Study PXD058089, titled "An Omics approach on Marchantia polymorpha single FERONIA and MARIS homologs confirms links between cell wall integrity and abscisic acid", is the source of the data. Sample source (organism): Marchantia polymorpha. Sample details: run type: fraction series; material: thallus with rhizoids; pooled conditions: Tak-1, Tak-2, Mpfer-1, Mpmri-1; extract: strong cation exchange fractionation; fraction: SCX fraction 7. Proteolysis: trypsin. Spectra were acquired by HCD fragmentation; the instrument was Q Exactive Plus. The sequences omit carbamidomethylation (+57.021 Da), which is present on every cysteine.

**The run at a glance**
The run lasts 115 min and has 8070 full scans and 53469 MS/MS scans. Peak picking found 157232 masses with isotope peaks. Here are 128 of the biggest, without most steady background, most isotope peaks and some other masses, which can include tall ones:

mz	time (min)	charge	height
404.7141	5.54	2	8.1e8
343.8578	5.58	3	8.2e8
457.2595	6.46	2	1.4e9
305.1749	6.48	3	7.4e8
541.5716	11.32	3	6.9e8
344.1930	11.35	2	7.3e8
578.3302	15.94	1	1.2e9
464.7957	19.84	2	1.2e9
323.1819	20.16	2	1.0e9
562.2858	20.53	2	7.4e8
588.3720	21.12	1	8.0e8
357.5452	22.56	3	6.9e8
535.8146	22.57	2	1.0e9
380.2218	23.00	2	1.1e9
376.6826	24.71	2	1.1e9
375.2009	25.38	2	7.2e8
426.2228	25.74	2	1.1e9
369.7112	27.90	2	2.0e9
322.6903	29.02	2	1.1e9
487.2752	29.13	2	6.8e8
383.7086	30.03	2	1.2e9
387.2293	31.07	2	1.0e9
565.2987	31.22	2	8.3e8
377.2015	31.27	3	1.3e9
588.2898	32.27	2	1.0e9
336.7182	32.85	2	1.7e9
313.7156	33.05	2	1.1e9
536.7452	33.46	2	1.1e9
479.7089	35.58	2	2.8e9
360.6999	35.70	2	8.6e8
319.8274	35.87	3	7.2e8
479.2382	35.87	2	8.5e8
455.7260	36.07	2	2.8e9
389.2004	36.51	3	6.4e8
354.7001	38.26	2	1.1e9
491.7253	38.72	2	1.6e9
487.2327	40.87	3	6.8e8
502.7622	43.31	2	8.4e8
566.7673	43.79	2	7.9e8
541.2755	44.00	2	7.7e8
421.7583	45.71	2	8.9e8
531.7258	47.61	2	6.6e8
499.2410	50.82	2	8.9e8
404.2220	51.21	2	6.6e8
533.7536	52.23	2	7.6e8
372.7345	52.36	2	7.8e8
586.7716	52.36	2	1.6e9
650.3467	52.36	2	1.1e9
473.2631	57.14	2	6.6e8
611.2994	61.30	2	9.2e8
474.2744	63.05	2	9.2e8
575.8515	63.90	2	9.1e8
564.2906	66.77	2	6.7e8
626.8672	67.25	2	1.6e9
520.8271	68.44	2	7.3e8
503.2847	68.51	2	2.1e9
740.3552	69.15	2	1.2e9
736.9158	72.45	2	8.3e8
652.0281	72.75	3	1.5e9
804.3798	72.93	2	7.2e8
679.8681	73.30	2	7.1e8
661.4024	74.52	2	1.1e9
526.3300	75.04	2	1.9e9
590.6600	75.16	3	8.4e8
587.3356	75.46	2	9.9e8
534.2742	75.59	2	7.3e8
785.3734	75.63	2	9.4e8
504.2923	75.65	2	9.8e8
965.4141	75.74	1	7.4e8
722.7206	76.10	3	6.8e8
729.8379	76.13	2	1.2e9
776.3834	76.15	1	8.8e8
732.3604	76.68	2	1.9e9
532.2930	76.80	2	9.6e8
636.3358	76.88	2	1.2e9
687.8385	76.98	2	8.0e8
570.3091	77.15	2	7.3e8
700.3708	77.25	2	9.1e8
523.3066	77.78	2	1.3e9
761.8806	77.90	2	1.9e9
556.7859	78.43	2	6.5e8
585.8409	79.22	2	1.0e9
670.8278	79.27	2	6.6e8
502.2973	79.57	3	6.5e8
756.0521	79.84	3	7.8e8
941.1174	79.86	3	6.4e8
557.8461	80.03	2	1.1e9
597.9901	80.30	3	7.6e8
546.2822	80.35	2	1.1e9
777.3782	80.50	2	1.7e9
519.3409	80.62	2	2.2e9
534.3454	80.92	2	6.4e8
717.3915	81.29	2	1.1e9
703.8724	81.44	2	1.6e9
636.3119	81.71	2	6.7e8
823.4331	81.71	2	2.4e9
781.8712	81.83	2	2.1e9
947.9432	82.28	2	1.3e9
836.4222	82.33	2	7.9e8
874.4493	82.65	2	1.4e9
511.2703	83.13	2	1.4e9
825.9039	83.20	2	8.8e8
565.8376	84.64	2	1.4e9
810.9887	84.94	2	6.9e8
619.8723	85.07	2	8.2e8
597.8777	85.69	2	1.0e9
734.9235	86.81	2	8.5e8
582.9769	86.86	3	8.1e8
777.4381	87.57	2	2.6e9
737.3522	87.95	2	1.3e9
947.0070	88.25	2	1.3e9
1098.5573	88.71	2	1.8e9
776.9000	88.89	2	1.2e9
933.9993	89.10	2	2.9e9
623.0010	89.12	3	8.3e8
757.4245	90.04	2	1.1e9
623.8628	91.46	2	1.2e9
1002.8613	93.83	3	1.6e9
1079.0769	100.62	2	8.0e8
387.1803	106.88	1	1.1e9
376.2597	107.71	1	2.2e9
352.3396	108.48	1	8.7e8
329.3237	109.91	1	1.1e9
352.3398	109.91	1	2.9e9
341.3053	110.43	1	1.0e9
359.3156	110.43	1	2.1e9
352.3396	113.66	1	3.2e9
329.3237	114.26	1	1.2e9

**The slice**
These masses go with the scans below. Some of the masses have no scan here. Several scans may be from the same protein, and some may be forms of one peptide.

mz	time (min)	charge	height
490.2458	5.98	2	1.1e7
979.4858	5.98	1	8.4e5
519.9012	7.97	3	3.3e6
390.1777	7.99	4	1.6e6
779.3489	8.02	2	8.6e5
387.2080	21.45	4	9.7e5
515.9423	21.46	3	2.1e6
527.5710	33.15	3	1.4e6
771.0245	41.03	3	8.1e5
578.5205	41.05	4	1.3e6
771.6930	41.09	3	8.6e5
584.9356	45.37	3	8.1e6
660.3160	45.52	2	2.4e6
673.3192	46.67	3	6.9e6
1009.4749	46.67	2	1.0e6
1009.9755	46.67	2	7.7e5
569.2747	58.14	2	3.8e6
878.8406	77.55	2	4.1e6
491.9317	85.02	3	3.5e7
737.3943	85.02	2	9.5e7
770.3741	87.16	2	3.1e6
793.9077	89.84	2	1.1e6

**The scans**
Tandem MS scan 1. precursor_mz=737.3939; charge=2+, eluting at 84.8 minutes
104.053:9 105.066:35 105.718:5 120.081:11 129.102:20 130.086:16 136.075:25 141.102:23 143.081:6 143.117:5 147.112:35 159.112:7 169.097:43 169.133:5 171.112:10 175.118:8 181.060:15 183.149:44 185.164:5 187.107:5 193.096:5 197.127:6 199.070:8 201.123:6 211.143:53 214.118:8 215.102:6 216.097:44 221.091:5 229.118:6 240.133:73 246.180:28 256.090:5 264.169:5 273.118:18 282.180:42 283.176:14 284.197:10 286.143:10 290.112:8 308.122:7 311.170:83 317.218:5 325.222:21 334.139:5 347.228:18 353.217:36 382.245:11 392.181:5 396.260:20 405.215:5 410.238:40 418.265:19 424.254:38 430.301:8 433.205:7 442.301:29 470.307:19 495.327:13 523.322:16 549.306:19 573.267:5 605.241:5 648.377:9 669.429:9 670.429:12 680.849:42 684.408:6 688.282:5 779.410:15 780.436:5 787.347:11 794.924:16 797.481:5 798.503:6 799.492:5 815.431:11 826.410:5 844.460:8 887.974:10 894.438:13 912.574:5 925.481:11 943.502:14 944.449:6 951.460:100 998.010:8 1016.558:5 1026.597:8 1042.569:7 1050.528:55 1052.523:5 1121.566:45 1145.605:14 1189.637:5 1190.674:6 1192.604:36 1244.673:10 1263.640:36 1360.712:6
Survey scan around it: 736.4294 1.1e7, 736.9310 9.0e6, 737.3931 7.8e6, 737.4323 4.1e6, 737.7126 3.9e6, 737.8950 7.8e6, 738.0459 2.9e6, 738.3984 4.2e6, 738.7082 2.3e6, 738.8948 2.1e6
Fragment ions:
147.112: y1 +K
246.180: y2 +V
347.228: y3 +T
418.265: y4 +A
549.306: y5 +M
648.377: y6 +V
779.410: y7 +M
894.438: y8 +D
951.460: y9 +G
1050.528: y10 +V
1121.566: y11 +A
1192.604: y12 +A
1263.640: y13 +A
680.849: y14++ +P
211.143: b2 +LP
282.180: b3 +A
353.217: b4 +A
424.254: b5 +A
523.322: b6 +V
826.410: b9 +GDM
925.481: b10 +V
129.102: y1-H2O
130.086: y1-NH3
264.169: b3-H2O
183.149: a2
325.222: a4
396.260: a5
495.327: a6
141.102: internal PA-CO
143.081: internal AA
143.117: internal AV-CO
169.097: internal PA
171.112: internal AV
201.123: internal TV
214.118: internal AAA
240.133: internal PAA
311.170: internal PAAA
410.238: internal PAAAV
104.053: immonium M
Ranked matches:
  LPAAAVGDMVMATVK [secure, 99%]
From: 60S ribosomal protein L23 (AXG93_2891s1450, A0A176WLT4)
Further peaks fit a co-eluting peptide: SQGYSVGSSLVEDDKLDLAVK (3+), giving b2 216.097, b3 273.118, y3 317.218, y4 430.301, y9 1016.558, y10 1145.605, y11 1244.673

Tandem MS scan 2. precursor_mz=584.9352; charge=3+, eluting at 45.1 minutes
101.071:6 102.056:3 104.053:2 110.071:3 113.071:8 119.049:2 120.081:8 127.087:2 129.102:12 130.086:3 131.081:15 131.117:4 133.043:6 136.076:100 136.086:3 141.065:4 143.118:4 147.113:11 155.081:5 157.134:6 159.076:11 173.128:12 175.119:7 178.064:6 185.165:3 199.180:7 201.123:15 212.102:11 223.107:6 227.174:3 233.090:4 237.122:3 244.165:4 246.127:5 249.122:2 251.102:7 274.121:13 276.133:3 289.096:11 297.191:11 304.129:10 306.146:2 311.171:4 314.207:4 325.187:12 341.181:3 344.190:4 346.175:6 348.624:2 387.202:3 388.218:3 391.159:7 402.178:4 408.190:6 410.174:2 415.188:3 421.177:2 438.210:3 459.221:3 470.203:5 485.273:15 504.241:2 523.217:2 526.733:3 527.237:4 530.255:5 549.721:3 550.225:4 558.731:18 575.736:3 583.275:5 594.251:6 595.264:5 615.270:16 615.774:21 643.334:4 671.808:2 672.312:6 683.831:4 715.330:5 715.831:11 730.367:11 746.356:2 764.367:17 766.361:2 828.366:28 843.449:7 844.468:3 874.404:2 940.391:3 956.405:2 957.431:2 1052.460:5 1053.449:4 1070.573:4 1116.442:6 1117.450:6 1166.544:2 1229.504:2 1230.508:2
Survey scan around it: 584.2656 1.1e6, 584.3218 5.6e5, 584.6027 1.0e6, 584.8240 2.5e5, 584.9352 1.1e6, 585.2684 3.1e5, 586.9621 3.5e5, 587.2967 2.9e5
Fragment ions: -
Ranked matches: not identified

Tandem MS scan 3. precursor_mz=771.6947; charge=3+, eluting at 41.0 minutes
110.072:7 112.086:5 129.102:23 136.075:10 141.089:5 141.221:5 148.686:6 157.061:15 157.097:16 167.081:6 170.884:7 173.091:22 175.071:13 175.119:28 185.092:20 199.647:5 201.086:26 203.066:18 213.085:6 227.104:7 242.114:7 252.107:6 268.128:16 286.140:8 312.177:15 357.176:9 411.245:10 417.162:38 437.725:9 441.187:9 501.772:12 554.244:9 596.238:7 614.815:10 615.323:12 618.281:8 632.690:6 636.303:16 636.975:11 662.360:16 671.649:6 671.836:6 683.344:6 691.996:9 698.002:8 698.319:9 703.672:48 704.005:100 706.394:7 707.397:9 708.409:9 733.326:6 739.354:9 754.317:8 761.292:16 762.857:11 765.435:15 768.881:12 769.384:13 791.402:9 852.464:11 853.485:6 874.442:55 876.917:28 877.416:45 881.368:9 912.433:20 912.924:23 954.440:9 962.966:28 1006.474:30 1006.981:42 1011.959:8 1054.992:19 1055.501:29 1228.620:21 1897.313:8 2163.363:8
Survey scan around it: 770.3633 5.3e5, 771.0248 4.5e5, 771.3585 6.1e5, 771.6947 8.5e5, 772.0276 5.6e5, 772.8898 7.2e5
Fragment ions:
175.119: y1 +R
662.360: y5
874.442: y7 +PD
437.725: y7++
501.772: y8++ +K
1228.620: y10 +PE
614.815: y10++
671.836: y11++ +N
768.881: y13++ +GH
876.917: y15++ +SE
912.433: y16++ +A
962.966: y17++ +T
1006.474: y18++ +S
1054.992: y19++ +P
703.672: y19+++
203.066: b2 +SD
954.440: y17-NH3++
175.071: a2
268.128: internal PST-H2O
286.140: internal PST
357.176: internal PSTA
110.072: immonium H
112.086: immonium R-NH3
136.075: immonium Y
704.005: y19+++ 13C
769.384: y13++ 13C
877.416: y15++ 13C
1006.981: y18++ 13C
1055.501: y19++ 13C
Ranked matches:
  SDPSTASEGHNPEKPDINPYR at M+2 [secure, 99%]
From: Midasin (Mp_1g16360, A0AAF6AQT0)

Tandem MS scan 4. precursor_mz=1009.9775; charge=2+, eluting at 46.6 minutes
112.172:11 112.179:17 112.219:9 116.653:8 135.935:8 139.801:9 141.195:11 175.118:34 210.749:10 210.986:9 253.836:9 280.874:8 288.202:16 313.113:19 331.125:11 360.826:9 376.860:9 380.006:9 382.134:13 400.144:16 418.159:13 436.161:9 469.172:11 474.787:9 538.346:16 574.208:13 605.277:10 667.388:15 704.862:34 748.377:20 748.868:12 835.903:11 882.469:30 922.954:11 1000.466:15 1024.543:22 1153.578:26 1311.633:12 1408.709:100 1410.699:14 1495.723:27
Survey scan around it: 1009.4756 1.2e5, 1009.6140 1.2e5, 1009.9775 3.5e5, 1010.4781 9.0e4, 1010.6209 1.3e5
Fragment ions:
175.118: y1 +R
288.202: y2 +L
538.346: y4 +HL
667.388: y5 +E
882.469: y7 +SQ
1024.543: y9 +AA
1153.578: y10 +E
1311.633: y12 +SA
1408.709: y13 +P
704.862: y13++
1495.723: y14 +S
748.377: y14++
436.161: b5
331.125: b4-H2O
418.159: b5-H2O
1000.466: precursor-H2O++
Ranked matches:
  SSSSSSSPSAEAASQEHLLR at M+1 [secure, 99%]
From: BSD domain-containing protein (AXG93_473s1240, A0A176W3N6)

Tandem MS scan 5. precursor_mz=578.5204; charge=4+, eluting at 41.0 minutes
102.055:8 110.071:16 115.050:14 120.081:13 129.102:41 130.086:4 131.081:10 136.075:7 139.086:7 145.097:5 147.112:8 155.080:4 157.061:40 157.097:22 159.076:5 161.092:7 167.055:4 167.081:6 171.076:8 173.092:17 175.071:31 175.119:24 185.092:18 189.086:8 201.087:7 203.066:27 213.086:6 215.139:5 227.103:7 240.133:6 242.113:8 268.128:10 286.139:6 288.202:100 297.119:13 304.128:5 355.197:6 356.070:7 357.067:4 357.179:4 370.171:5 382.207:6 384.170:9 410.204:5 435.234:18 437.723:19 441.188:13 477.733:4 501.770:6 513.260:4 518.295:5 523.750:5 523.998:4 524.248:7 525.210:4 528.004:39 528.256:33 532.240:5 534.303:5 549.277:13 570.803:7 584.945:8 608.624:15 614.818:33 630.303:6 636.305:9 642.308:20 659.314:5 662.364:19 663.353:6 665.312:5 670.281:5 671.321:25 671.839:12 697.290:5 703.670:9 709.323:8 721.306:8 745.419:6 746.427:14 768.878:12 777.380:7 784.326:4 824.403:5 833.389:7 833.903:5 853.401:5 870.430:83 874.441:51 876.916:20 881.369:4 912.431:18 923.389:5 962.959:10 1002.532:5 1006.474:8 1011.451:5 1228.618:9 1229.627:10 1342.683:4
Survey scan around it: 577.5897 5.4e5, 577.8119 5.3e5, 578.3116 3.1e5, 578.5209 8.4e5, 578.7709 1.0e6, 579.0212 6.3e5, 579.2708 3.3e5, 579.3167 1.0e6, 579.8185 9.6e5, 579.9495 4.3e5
Fragment ions:
175.119: y1 +R
435.234: y3 +PY
549.277: y4 +N
662.364: y5 +I
777.380: y6 +D
874.441: y7 +P
437.723: y7++
1002.532: y8 +K
501.770: y8++
1228.618: y10 +PE
614.818: y10++
1342.683: y11 +N
671.839: y11++
768.878: y13++ +GH
876.916: y15++ +SE
584.945: y15+++
912.431: y16++ +A
608.624: y16+++
962.959: y17++ +T
642.308: y17+++
1006.474: y18++ +S
671.321: y18+++
703.670: y19+++ +P
528.004: y19++++
203.066: b2 +SD
824.403: y14-H2O++
175.071: a2
268.128: internal PST-H2O
286.139: internal PST
355.197: internal PEK
102.055: immonium E
110.071: immonium H
136.075: immonium Y
528.256: y19++++ 13C
1229.627: y10 13C
Ranked matches:
  SDPSTASEGHNPEKPDINPYR [secure, 99%]
From: Midasin (Mp_1g16360, A0AAF6AQT0)

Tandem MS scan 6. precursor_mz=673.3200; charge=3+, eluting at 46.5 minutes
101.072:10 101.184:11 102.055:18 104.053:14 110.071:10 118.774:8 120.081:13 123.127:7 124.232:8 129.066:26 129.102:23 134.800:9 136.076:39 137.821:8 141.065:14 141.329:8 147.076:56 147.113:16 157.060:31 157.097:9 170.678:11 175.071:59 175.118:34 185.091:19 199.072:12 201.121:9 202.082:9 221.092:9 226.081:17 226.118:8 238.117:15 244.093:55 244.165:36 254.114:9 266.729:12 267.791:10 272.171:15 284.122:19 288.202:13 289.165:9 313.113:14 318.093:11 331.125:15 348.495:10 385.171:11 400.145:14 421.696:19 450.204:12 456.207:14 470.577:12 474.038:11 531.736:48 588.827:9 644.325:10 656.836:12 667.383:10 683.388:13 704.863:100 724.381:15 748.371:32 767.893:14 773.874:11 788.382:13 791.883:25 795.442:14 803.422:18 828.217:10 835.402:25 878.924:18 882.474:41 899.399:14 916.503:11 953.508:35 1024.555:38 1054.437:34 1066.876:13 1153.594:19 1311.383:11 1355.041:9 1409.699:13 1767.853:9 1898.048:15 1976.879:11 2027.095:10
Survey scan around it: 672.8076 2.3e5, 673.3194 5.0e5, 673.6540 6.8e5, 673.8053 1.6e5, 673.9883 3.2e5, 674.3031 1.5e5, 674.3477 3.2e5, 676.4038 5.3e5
Fragment ions:
175.118: y1 +R
288.202: y2 +L
667.383: y5 +EHL
795.442: y6 +Q
882.474: y7 +S
953.508: y8 +A
1024.555: y9 +A
1153.594: y10 +E
704.863: y13++ +PSA
748.371: y14++ +S
791.883: y15++ +S
835.402: y16++ +S
878.924: y17++ +S
175.071: b2 +SS
157.060: b2-H2O
244.093: b3-H2O
331.125: b4-H2O
147.076: a2
157.097: internal SP-CO
185.091: internal SP
385.171: internal PSAE
456.207: internal PSAEA
101.072: immonium Q
102.055: immonium E
110.071: immonium H
Ranked matches:
  SSSSSSSPSAEAASQEHLLR [secure, 99%]
From: BSD domain-containing protein (AXG93_473s1240, A0A176W3N6)

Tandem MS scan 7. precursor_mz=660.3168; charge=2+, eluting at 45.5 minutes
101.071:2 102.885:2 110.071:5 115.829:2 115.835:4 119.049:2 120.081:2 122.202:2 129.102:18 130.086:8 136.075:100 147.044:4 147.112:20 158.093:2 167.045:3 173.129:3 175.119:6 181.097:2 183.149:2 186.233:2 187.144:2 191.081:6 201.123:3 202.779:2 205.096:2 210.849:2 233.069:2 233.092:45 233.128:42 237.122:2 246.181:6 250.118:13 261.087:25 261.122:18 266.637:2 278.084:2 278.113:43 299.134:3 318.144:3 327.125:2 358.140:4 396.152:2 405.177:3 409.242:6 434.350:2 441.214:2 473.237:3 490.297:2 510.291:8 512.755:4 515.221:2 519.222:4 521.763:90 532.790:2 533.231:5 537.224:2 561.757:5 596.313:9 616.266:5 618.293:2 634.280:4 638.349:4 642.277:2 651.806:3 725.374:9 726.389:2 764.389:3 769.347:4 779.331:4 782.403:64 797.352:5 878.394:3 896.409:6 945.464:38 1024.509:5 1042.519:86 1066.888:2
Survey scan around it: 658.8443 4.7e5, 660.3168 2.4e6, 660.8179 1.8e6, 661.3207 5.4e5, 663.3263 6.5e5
Fragment ions:
147.112: y1 +K
246.181: y2 +V
409.242: y3 +Y
510.291: y4 +T
638.349: y5 +Q
725.374: y6 +S
782.403: y7 +G
945.464: y8 +Y
473.237: y8++
1042.519: y9 +P
521.763: y9++
278.113: b2 +YN
129.102: y1-H2O
130.086: y1-NH3
764.389: y7-H2O
1024.509: y9-H2O
512.755: y9-H2O++
261.087: b2-NH3
358.140: b3-NH3
250.118: a2
651.806: precursor-NH3++
233.128: internal PY-CO
261.122: internal PY
318.144: internal PYG
405.177: internal PYGS
533.231: internal PYGSQ
634.280: internal PYGSQT
101.071: immonium Q
136.075: immonium Y
Ranked matches:
  YNPYGSQTYVK [secure, 99%]
From: phospholipid:diacylglycerol acyltransferase (AXG93_3310s1040, A0A176W2L9)

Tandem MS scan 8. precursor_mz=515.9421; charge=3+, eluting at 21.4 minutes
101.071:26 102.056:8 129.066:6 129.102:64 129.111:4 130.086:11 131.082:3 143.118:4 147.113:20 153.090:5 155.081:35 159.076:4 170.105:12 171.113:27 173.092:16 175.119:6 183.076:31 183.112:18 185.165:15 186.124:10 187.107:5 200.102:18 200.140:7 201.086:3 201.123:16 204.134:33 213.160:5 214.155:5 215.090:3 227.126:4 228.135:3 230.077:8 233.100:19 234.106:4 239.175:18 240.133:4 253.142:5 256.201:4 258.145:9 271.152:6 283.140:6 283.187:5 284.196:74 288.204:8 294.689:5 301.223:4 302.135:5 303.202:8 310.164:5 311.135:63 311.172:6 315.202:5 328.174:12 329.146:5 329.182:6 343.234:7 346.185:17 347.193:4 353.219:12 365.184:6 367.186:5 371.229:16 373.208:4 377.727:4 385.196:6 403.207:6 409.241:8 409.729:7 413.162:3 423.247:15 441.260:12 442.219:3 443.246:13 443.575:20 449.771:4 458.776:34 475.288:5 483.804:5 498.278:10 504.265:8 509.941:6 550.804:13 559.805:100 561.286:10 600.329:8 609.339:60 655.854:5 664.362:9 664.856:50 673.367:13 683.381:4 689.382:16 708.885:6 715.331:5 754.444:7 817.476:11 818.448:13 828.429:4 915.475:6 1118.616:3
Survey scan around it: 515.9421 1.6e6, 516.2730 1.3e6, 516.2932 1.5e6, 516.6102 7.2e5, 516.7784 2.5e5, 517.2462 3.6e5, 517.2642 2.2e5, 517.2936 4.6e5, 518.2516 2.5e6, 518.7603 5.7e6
Fragment ions:
147.113: y1 +K
204.134: y2 +G
303.202: y3 +V
561.286: y5 +EE
689.382: y6 +K
817.476: y7 +K
409.241: y7++
458.776: y8++ +V
559.805: y10++ +SD
609.339: y11++ +V
673.367: y12++ +Q
708.885: y13++ +A
201.086: b2 +EA
329.146: b3 +Q
129.102: y1-H2O
130.086: y1-NH3
186.124: y2-H2O
187.107: y2-NH3
449.771: y8-H2O++
550.804: y10-H2O++
600.329: y11-H2O++
664.362: y12-H2O++
664.856: y12-NH3++
183.076: b2-H2O
311.135: b3-H2O
102.056: a1
173.092: a2
509.941: precursor-H2O+++
200.102: internal AQ
200.140: internal QV-CO
228.135: internal QV
240.133: internal KE-H2O
258.145: internal KE
302.135: internal VSD
101.071: immonium Q
Ranked matches:
  EAQVSDVKKEEVGK [secure, 99%]
From: BSD domain-containing protein (AXG93_473s1240, A0A176W3N6)

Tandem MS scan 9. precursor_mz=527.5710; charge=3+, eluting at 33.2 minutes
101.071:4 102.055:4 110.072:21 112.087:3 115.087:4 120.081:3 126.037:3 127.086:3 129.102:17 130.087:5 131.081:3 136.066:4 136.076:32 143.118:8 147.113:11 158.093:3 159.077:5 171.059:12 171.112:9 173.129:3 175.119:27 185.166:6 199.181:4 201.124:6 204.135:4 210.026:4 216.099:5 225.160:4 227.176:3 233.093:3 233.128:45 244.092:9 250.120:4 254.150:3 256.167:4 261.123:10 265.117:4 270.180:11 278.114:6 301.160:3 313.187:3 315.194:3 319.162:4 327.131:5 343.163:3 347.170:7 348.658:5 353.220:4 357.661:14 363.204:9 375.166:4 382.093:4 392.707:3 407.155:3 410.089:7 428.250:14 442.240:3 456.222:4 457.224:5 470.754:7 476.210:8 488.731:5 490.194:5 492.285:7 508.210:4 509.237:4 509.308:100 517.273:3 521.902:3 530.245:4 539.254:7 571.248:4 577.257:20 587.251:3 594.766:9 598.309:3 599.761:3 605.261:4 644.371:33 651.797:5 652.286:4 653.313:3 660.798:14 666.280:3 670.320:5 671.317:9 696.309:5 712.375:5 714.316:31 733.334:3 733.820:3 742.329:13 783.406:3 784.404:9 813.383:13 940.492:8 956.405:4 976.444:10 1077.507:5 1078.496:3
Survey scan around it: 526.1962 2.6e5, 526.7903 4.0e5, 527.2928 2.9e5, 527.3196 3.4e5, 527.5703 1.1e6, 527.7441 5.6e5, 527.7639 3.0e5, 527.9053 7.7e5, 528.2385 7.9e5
Fragment ions:
175.119: y1 +R
347.170: y3 +GD
476.210: y4 +E
577.257: y5 +T
714.316: y6 +H
357.661: y6++
813.383: y7 +V
976.444: y8 +Y
488.731: y8++
1077.507: y9 +T
539.254: y9++
660.798: y11++ +NE
742.329: y12++ +Y
261.123: b2 +PY
375.166: b3 +N
605.261: b5 +ET
158.093: y1-NH3
696.309: y6-H2O
348.658: y6-H2O++
530.245: y9-H2O++
594.766: y10-H2O++
651.797: y11-H2O++
652.286: y11-NH3++
733.334: y12-H2O++
733.820: y12-NH3++
587.251: b5-H2O
233.128: a2
521.902: precursor-NH3+++
216.099: internal NE-CO
244.092: internal NE
250.120: internal YN-CO
265.117: internal TY
278.114: internal YN
407.155: internal YNE
102.055: immonium E
110.072: immonium H
112.087: immonium R-NH3
136.076: immonium Y
Ranked matches:
  PYNETYVHTEGDR [secure, 99%]
From: Mitochondrial Rho GTPase (AXG93_4530s1130, A0A176VVL6)

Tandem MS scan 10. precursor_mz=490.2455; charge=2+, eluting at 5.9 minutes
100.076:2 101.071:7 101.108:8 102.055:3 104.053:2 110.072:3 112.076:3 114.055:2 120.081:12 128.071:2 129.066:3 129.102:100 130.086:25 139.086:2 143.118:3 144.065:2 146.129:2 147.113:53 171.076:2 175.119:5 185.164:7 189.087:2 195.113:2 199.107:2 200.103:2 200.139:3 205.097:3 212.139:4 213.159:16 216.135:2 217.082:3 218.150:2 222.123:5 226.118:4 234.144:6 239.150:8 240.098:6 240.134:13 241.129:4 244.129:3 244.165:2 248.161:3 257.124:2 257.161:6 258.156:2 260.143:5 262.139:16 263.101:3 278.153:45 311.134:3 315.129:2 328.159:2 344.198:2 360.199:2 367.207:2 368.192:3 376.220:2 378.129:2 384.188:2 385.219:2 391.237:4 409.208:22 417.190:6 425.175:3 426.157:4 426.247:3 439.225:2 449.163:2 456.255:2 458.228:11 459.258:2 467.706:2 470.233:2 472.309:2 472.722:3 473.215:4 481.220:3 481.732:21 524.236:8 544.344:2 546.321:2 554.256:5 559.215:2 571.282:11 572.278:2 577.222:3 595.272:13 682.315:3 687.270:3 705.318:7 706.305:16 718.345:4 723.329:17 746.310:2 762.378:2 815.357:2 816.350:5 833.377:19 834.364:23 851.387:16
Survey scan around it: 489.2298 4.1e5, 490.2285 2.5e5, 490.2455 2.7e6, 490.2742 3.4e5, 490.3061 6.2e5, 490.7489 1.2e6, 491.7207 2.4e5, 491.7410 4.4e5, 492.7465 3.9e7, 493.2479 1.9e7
Fragment ions:
147.113: y1 +K
262.139: y2 +D
409.208: y3 +F
524.236: y4 +D
595.272: y5 +A
723.329: y6 +Q
851.387: y7 +Q
257.161: b2 +KQ
385.219: b3 +Q
456.255: b4 +A
571.282: b5 +D
718.345: b6 +F
833.377: b7 +D
417.190: b7++
129.102: y1-H2O
130.086: y1-NH3
244.129: y2-H2O
705.318: y6-H2O
706.305: y6-NH3
834.364: y7-NH3
239.150: b2-H2O
240.134: b2-NH3
367.207: b3-H2O
368.192: b3-NH3
439.225: b4-NH3
554.256: b5-NH3
816.350: b7-NH3
101.108: a1
481.732: precursor-NH3++
200.103: internal QA
257.124: internal QQ
263.101: internal DF
315.129: internal QAD
328.159: internal QQA
378.129: internal DFD
449.163: internal ADFD
101.071: immonium Q
120.081: immonium F
Ranked matches:
  KQQADFDK [secure, 99%]
From: CHCH domain-containing protein (Mp_4g15020, A0AAF6BA23)

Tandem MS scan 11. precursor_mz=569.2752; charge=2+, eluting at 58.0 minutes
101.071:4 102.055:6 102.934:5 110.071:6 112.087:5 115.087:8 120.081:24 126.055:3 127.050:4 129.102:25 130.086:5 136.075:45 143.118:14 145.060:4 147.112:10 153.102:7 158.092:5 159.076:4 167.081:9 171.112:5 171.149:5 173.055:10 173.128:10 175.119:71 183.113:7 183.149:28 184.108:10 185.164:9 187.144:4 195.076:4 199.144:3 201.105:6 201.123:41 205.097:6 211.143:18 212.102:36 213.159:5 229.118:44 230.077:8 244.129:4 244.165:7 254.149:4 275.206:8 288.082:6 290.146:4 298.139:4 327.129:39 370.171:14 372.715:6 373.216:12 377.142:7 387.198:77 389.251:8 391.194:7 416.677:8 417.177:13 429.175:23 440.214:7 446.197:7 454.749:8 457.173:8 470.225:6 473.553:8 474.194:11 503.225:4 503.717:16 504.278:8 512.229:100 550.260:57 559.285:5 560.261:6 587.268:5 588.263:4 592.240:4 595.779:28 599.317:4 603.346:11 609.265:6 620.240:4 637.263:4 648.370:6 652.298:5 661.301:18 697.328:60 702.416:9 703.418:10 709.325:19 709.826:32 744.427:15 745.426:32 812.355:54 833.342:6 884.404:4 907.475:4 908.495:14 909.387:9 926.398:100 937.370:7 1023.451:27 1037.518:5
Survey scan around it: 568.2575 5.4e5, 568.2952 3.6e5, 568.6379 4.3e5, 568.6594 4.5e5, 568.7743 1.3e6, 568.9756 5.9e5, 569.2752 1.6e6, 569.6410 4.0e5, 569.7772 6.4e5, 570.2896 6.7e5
Fragment ions:
175.119: y1 +R
290.146: y2 +D
387.198: y3 +P
550.260: y4 +Y
697.328: y5 +F
812.355: y6 +D
926.398: y7 +N
1023.451: y8 +P
512.229: y8++
211.143: b2 +LP
440.214: b4 +ND
158.092: y1-NH3
370.171: y3-NH3
503.225: y8-H2O++
503.717: y8-NH3++
183.149: a2
560.261: precursor-NH3++
184.108: internal PN-CO
212.102: internal PN
230.077: internal ND
327.129: internal PND
377.142: internal NDF
474.194: internal PNDF
637.263: internal PNDFY
112.087: immonium R-NH3
120.081: immonium F
136.075: immonium Y
Ranked matches:
  LPNDFYPDR at M+1 [secure, 99%]
From: Mitochondrial Rho GTPase (AXG93_4530s1130, A0A176VVL6)

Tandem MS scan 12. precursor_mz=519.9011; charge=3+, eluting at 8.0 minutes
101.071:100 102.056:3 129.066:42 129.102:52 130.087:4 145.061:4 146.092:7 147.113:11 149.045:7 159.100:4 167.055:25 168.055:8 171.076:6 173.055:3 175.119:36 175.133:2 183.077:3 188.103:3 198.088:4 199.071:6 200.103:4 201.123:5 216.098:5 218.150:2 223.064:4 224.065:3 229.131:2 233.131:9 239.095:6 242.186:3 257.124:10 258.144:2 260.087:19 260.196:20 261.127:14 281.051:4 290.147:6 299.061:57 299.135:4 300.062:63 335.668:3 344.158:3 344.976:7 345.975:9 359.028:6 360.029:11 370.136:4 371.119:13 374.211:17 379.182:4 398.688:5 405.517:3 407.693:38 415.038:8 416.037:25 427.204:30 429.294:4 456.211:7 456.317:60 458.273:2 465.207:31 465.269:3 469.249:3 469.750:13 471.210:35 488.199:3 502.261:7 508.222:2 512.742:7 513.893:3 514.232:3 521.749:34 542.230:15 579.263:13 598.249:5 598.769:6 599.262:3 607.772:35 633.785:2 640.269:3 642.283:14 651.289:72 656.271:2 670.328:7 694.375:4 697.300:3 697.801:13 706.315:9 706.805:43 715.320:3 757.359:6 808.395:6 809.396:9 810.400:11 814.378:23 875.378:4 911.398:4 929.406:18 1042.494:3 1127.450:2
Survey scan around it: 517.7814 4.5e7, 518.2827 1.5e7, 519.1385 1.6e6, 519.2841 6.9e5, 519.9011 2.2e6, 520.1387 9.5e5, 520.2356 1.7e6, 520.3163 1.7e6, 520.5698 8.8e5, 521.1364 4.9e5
Fragment ions:
175.119: y1 +R
290.147: y2 +D
427.204: y3 +H
542.230: y4 +D
670.328: y5 +K
335.668: y5++
757.359: y6 +S
379.182: y6++
814.378: y7 +G
407.693: y7++
929.406: y8 +D
465.207: y8++
1042.494: y9 +L
521.749: y9++
579.263: y10++ +D
607.772: y11++ +G
651.289: y12++ +S
715.320: y13++ +Q
129.066: b2 +GA
257.124: b3 +Q
344.158: b4 +S
398.688: y7-H2O++
911.398: y8-H2O
512.742: y9-H2O++
598.769: y11-H2O++
599.262: y11-NH3++
642.283: y12-H2O++
706.315: y13-H2O++
706.805: y13-NH3++
101.071: a2
229.131: a3
513.893: precursor-H2O+++
145.061: internal SG
173.055: internal GD
188.103: internal QS-CO
198.088: internal QS-H2O
200.103: internal AQ
216.098: internal QS
260.087: internal SGD
514.232: precursor-H2O+++ 13C
Ranked matches:
  GAQSGDLDGSKDHDR [secure, 99%]
From: BSD domain-containing protein (AXG93_473s1240, A0A176W3N6)

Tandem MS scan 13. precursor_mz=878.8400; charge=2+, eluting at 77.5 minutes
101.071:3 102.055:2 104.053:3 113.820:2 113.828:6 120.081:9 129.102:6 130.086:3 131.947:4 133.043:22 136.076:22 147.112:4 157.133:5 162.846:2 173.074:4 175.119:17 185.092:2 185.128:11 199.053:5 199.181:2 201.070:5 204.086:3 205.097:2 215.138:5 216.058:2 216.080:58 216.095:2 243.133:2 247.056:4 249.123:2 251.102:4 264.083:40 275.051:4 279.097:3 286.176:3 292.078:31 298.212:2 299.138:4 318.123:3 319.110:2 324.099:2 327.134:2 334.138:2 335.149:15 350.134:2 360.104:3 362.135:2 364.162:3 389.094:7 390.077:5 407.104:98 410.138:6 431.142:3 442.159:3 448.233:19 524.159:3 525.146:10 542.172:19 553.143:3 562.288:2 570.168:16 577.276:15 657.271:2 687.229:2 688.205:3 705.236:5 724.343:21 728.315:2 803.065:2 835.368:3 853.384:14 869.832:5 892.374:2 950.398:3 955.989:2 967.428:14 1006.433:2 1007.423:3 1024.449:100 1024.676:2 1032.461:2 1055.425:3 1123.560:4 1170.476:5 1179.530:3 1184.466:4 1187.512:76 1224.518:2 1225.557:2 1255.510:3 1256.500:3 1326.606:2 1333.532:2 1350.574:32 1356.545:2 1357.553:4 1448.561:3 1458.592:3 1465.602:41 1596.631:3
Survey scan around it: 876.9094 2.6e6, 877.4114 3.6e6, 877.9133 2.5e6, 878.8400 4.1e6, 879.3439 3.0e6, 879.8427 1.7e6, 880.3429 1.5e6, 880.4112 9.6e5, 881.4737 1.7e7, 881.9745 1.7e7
Fragment ions:
175.119: y1 +R
335.149: y2 +C
448.233: y3 +L
577.276: y4 +E
724.343: y5 +F
853.384: y6 +E
967.428: y7 +N
1024.449: y8 +G
1187.512: y9 +Y
1350.574: y10 +Y
1465.602: y11 +D
1596.631: y12 +M
292.078: b2 +CM
407.104: b3 +D
570.168: b4 +Y
318.123: y2-NH3
835.368: y6-H2O
950.398: y7-NH3
1006.433: y8-H2O
1007.423: y8-NH3
1170.476: y9-NH3
389.094: b3-H2O
133.043: a1
264.083: a2
542.172: a4
869.832: precursor-H2O++
215.138: internal EL-CO
243.133: internal EL
251.102: internal DY-CO
279.097: internal DY
299.138: internal YY-CO
327.134: internal YY
410.138: internal MDY
442.159: internal DYY
102.055: immonium E
104.053: immonium M
120.081: immonium F
136.076: immonium Y
Ranked matches:
  CMDYYGNEFELCR [secure, 99%]
From: CHCH domain-containing protein (Mp_4g15020, A0AAF6BA23)

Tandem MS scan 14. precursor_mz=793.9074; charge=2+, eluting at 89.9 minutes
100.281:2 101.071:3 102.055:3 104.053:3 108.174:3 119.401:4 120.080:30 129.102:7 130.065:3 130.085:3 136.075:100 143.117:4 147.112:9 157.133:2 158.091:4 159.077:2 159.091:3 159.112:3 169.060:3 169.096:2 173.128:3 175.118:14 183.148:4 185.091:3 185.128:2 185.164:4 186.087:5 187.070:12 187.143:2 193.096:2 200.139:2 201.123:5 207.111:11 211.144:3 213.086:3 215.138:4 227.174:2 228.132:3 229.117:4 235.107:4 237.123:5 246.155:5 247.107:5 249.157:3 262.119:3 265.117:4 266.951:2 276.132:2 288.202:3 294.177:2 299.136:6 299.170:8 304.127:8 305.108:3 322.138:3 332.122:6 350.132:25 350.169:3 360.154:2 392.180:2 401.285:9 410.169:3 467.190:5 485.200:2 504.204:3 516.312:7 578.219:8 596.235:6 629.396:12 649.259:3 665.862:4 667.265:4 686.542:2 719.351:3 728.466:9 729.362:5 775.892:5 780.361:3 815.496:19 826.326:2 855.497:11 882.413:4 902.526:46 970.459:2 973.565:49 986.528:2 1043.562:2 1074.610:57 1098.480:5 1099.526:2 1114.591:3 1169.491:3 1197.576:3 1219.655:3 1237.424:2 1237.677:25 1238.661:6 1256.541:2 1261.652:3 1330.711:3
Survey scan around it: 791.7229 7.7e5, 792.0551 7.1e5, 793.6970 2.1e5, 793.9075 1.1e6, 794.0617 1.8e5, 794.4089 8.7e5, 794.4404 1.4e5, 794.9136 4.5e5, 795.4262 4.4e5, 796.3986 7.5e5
Fragment ions:
175.118: y1 +R
288.202: y2 +L
401.285: y3 +L
516.312: y4 +D
629.396: y5 +I
728.466: y6 +V
815.496: y7 +S
902.526: y8 +S
973.565: y9 +A
1074.610: y10 +T
1237.677: y11 +Y
187.070: b2 +EG
350.132: b3 +Y
158.091: y1-NH3
1219.655: y11-H2O
169.060: b2-H2O
332.122: b3-H2O
596.235: b5-H2O
667.265: b6-H2O
102.055: a1
159.077: a2
322.138: a3
201.123: internal ID-CO
227.174: internal LL
229.117: internal ID
237.123: internal YT-CO
247.107: internal YT-H2O
265.117: internal YT
485.200: internal GYYT
136.075: immonium Y
Ranked matches:
  EGYYTASSVIDLLR [secure, 99%]
From: phospholipid:diacylglycerol acyltransferase (AXG93_3310s1040, A0A176W2L9)

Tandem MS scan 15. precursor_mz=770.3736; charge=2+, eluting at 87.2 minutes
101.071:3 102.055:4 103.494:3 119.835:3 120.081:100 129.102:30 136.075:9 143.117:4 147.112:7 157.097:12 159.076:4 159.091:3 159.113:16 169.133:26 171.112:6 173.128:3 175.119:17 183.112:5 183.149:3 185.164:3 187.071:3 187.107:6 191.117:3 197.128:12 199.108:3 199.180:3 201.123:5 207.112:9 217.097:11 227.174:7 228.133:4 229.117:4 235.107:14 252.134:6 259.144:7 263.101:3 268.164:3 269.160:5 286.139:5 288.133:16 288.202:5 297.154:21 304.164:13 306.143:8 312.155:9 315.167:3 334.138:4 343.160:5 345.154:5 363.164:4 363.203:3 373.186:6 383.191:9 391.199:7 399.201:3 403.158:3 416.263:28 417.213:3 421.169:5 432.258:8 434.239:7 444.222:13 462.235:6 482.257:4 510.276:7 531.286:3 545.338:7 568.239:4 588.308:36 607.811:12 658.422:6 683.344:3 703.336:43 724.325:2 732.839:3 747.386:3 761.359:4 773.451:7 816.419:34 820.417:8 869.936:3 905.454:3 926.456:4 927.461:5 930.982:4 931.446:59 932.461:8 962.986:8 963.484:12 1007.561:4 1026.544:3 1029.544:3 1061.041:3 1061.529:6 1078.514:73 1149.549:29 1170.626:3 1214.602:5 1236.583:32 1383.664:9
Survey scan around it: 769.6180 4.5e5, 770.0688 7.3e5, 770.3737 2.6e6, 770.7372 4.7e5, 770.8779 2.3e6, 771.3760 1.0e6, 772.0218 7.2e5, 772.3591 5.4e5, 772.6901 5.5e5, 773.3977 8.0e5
Fragment ions:
175.119: y1 +R
288.202: y2 +L
416.263: y4 +GA
531.286: y5 +D
588.308: y6 +G
703.336: y7 +D
816.419: y8 +I
931.446: y9 +D
1078.514: y10 +F
1149.549: y11 +A
1236.583: y12 +S
1383.664: y13 +F
157.097: b2 +GV
304.164: b3 +F
391.199: b4 +S
462.235: b5 +A
724.325: b7 +FD
373.186: b4-H2O
444.222: b5-H2O
129.102: a2
363.203: a4
434.239: a5
159.076: internal SA
201.123: internal DI-CO
207.112: internal FS-CO
217.097: internal FS-H2O
229.117: internal DI
235.107: internal FS
263.101: internal FD
286.139: internal IDG
288.133: internal FSA-H2O
306.143: internal FSA
334.138: internal AFD
421.169: internal SAFD
120.081: immonium F
Ranked matches:
  GVFSAFDIDGDGALR [secure, 99%]
From: Mitochondrial Rho GTPase (AXG93_4530s1130, A0A176VVL6)

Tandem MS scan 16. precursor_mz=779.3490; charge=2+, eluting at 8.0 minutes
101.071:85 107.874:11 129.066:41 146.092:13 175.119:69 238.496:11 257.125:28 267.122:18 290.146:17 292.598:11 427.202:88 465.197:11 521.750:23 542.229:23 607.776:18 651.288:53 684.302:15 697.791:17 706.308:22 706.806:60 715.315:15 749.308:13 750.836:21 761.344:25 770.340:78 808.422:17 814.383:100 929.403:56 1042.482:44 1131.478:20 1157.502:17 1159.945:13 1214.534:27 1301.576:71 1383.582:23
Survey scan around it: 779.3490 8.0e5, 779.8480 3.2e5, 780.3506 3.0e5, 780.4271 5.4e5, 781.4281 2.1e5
The same neutral mass as scan 12, in a different charge state and at about the same time. The peaks in common include scan 12's y4, y7, y8, y9, y9++, y11++, y12++ and y13++.
Fragment ions:
175.119: y1 +R
290.146: y2 +D
427.202: y3 +H
542.229: y4 +D
814.383: y7 +GSK
929.403: y8 +D
1042.482: y9 +L
521.750: y9++
1157.502: y10 +D
1214.534: y11 +G
607.776: y11++
1301.576: y12 +S
651.288: y12++
715.315: y13++ +Q
750.836: y14++ +A
129.066: b2 +GA
257.125: b3 +Q
1131.478: b12
1383.582: b14 +HD
706.308: y13-H2O++
706.806: y13-NH3++
101.071: a2
770.340: precursor-H2O++
Ranked matches:
  GAQSGDLDGSKDHDR [secure, 99%]
From: BSD domain-containing protein (AXG93_473s1240, A0A176W3N6)

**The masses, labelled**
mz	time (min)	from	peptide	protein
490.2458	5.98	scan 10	KQQADFDK	CHCH domain-containing protein (A0AAF6BA23)
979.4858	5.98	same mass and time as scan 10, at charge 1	KQQADFDK	CHCH domain-containing protein (A0AAF6BA23)
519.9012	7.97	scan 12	GAQSGDLDGSKDHDR	BSD domain-containing protein (A0A176W3N6)
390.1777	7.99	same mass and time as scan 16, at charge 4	GAQSGDLDGSKDHDR	BSD domain-containing protein (A0A176W3N6)
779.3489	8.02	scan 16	GAQSGDLDGSKDHDR	BSD domain-containing protein (A0A176W3N6)
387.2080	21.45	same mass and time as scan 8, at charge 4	EAQVSDVKKEEVGK	BSD domain-containing protein (A0A176W3N6)
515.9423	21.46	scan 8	EAQVSDVKKEEVGK	BSD domain-containing protein (A0A176W3N6)
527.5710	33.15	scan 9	PYNETYVHTEGDR	Mitochondrial Rho GTPase (A0A176VVL6)
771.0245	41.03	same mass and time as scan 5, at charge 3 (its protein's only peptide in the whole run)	SDPSTASEGHNPEKPDINPYR	Midasin (A0AAF6AQT0) (rests on one peptide)
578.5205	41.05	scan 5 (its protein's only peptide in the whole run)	SDPSTASEGHNPEKPDINPYR	Midasin (A0AAF6AQT0) (rests on one peptide)
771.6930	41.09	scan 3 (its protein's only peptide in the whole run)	SDPSTASEGHNPEKPDINPYR at M+2	Midasin (A0AAF6AQT0) (rests on one peptide)
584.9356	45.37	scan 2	unlabelled	-
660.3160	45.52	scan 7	YNPYGSQTYVK	phospholipid:diacylglycerol acyltransferase (A0A176W2L9)
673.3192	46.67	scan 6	SSSSSSSPSAEAASQEHLLR	BSD domain-containing protein (A0A176W3N6)
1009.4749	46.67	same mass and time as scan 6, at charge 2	SSSSSSSPSAEAASQEHLLR	BSD domain-containing protein (A0A176W3N6)
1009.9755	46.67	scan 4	SSSSSSSPSAEAASQEHLLR at M+1	BSD domain-containing protein (A0A176W3N6)
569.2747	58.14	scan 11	LPNDFYPDR at M+1	Mitochondrial Rho GTPase (A0A176VVL6)
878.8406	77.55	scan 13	CMDYYGNEFELCR	CHCH domain-containing protein (A0AAF6BA23)
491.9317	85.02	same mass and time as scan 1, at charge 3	LPAAAVGDMVMATVK	60S ribosomal protein L23 (A0A176WLT4)
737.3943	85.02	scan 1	LPAAAVGDMVMATVK	60S ribosomal protein L23 (A0A176WLT4)
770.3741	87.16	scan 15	GVFSAFDIDGDGALR	Mitochondrial Rho GTPase (A0A176VVL6)
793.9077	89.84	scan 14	EGYYTASSVIDLLR	phospholipid:diacylglycerol acyltransferase (A0A176W2L9)

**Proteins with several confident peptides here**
- Scans 4, 6, 8, 12 and 16: 3 peptides of BSD domain-containing protein (AXG93_473s1240, A0A176W3N6). These scans cover residues 87-106, 455-469 and 484-497 of its 689 residues.
- Scans 7 and 14: 2 peptides of phospholipid:diacylglycerol acyltransferase (AXG93_3310s1040, A0A176W2L9). These scans cover residues 522-535 and 659-669 of its 735 residues.
- Scans 9, 11 and 15: 3 peptides of Mitochondrial Rho GTPase (AXG93_4530s1130, A0A176VVL6). These scans cover residues 44-52, 314-328 and 441-453 of its 637 residues.
- Scans 10 and 13: 2 peptides of CHCH domain-containing protein (Mp_4g15020, A0AAF6BA23). These scans cover residues 80-100 of its 104 residues.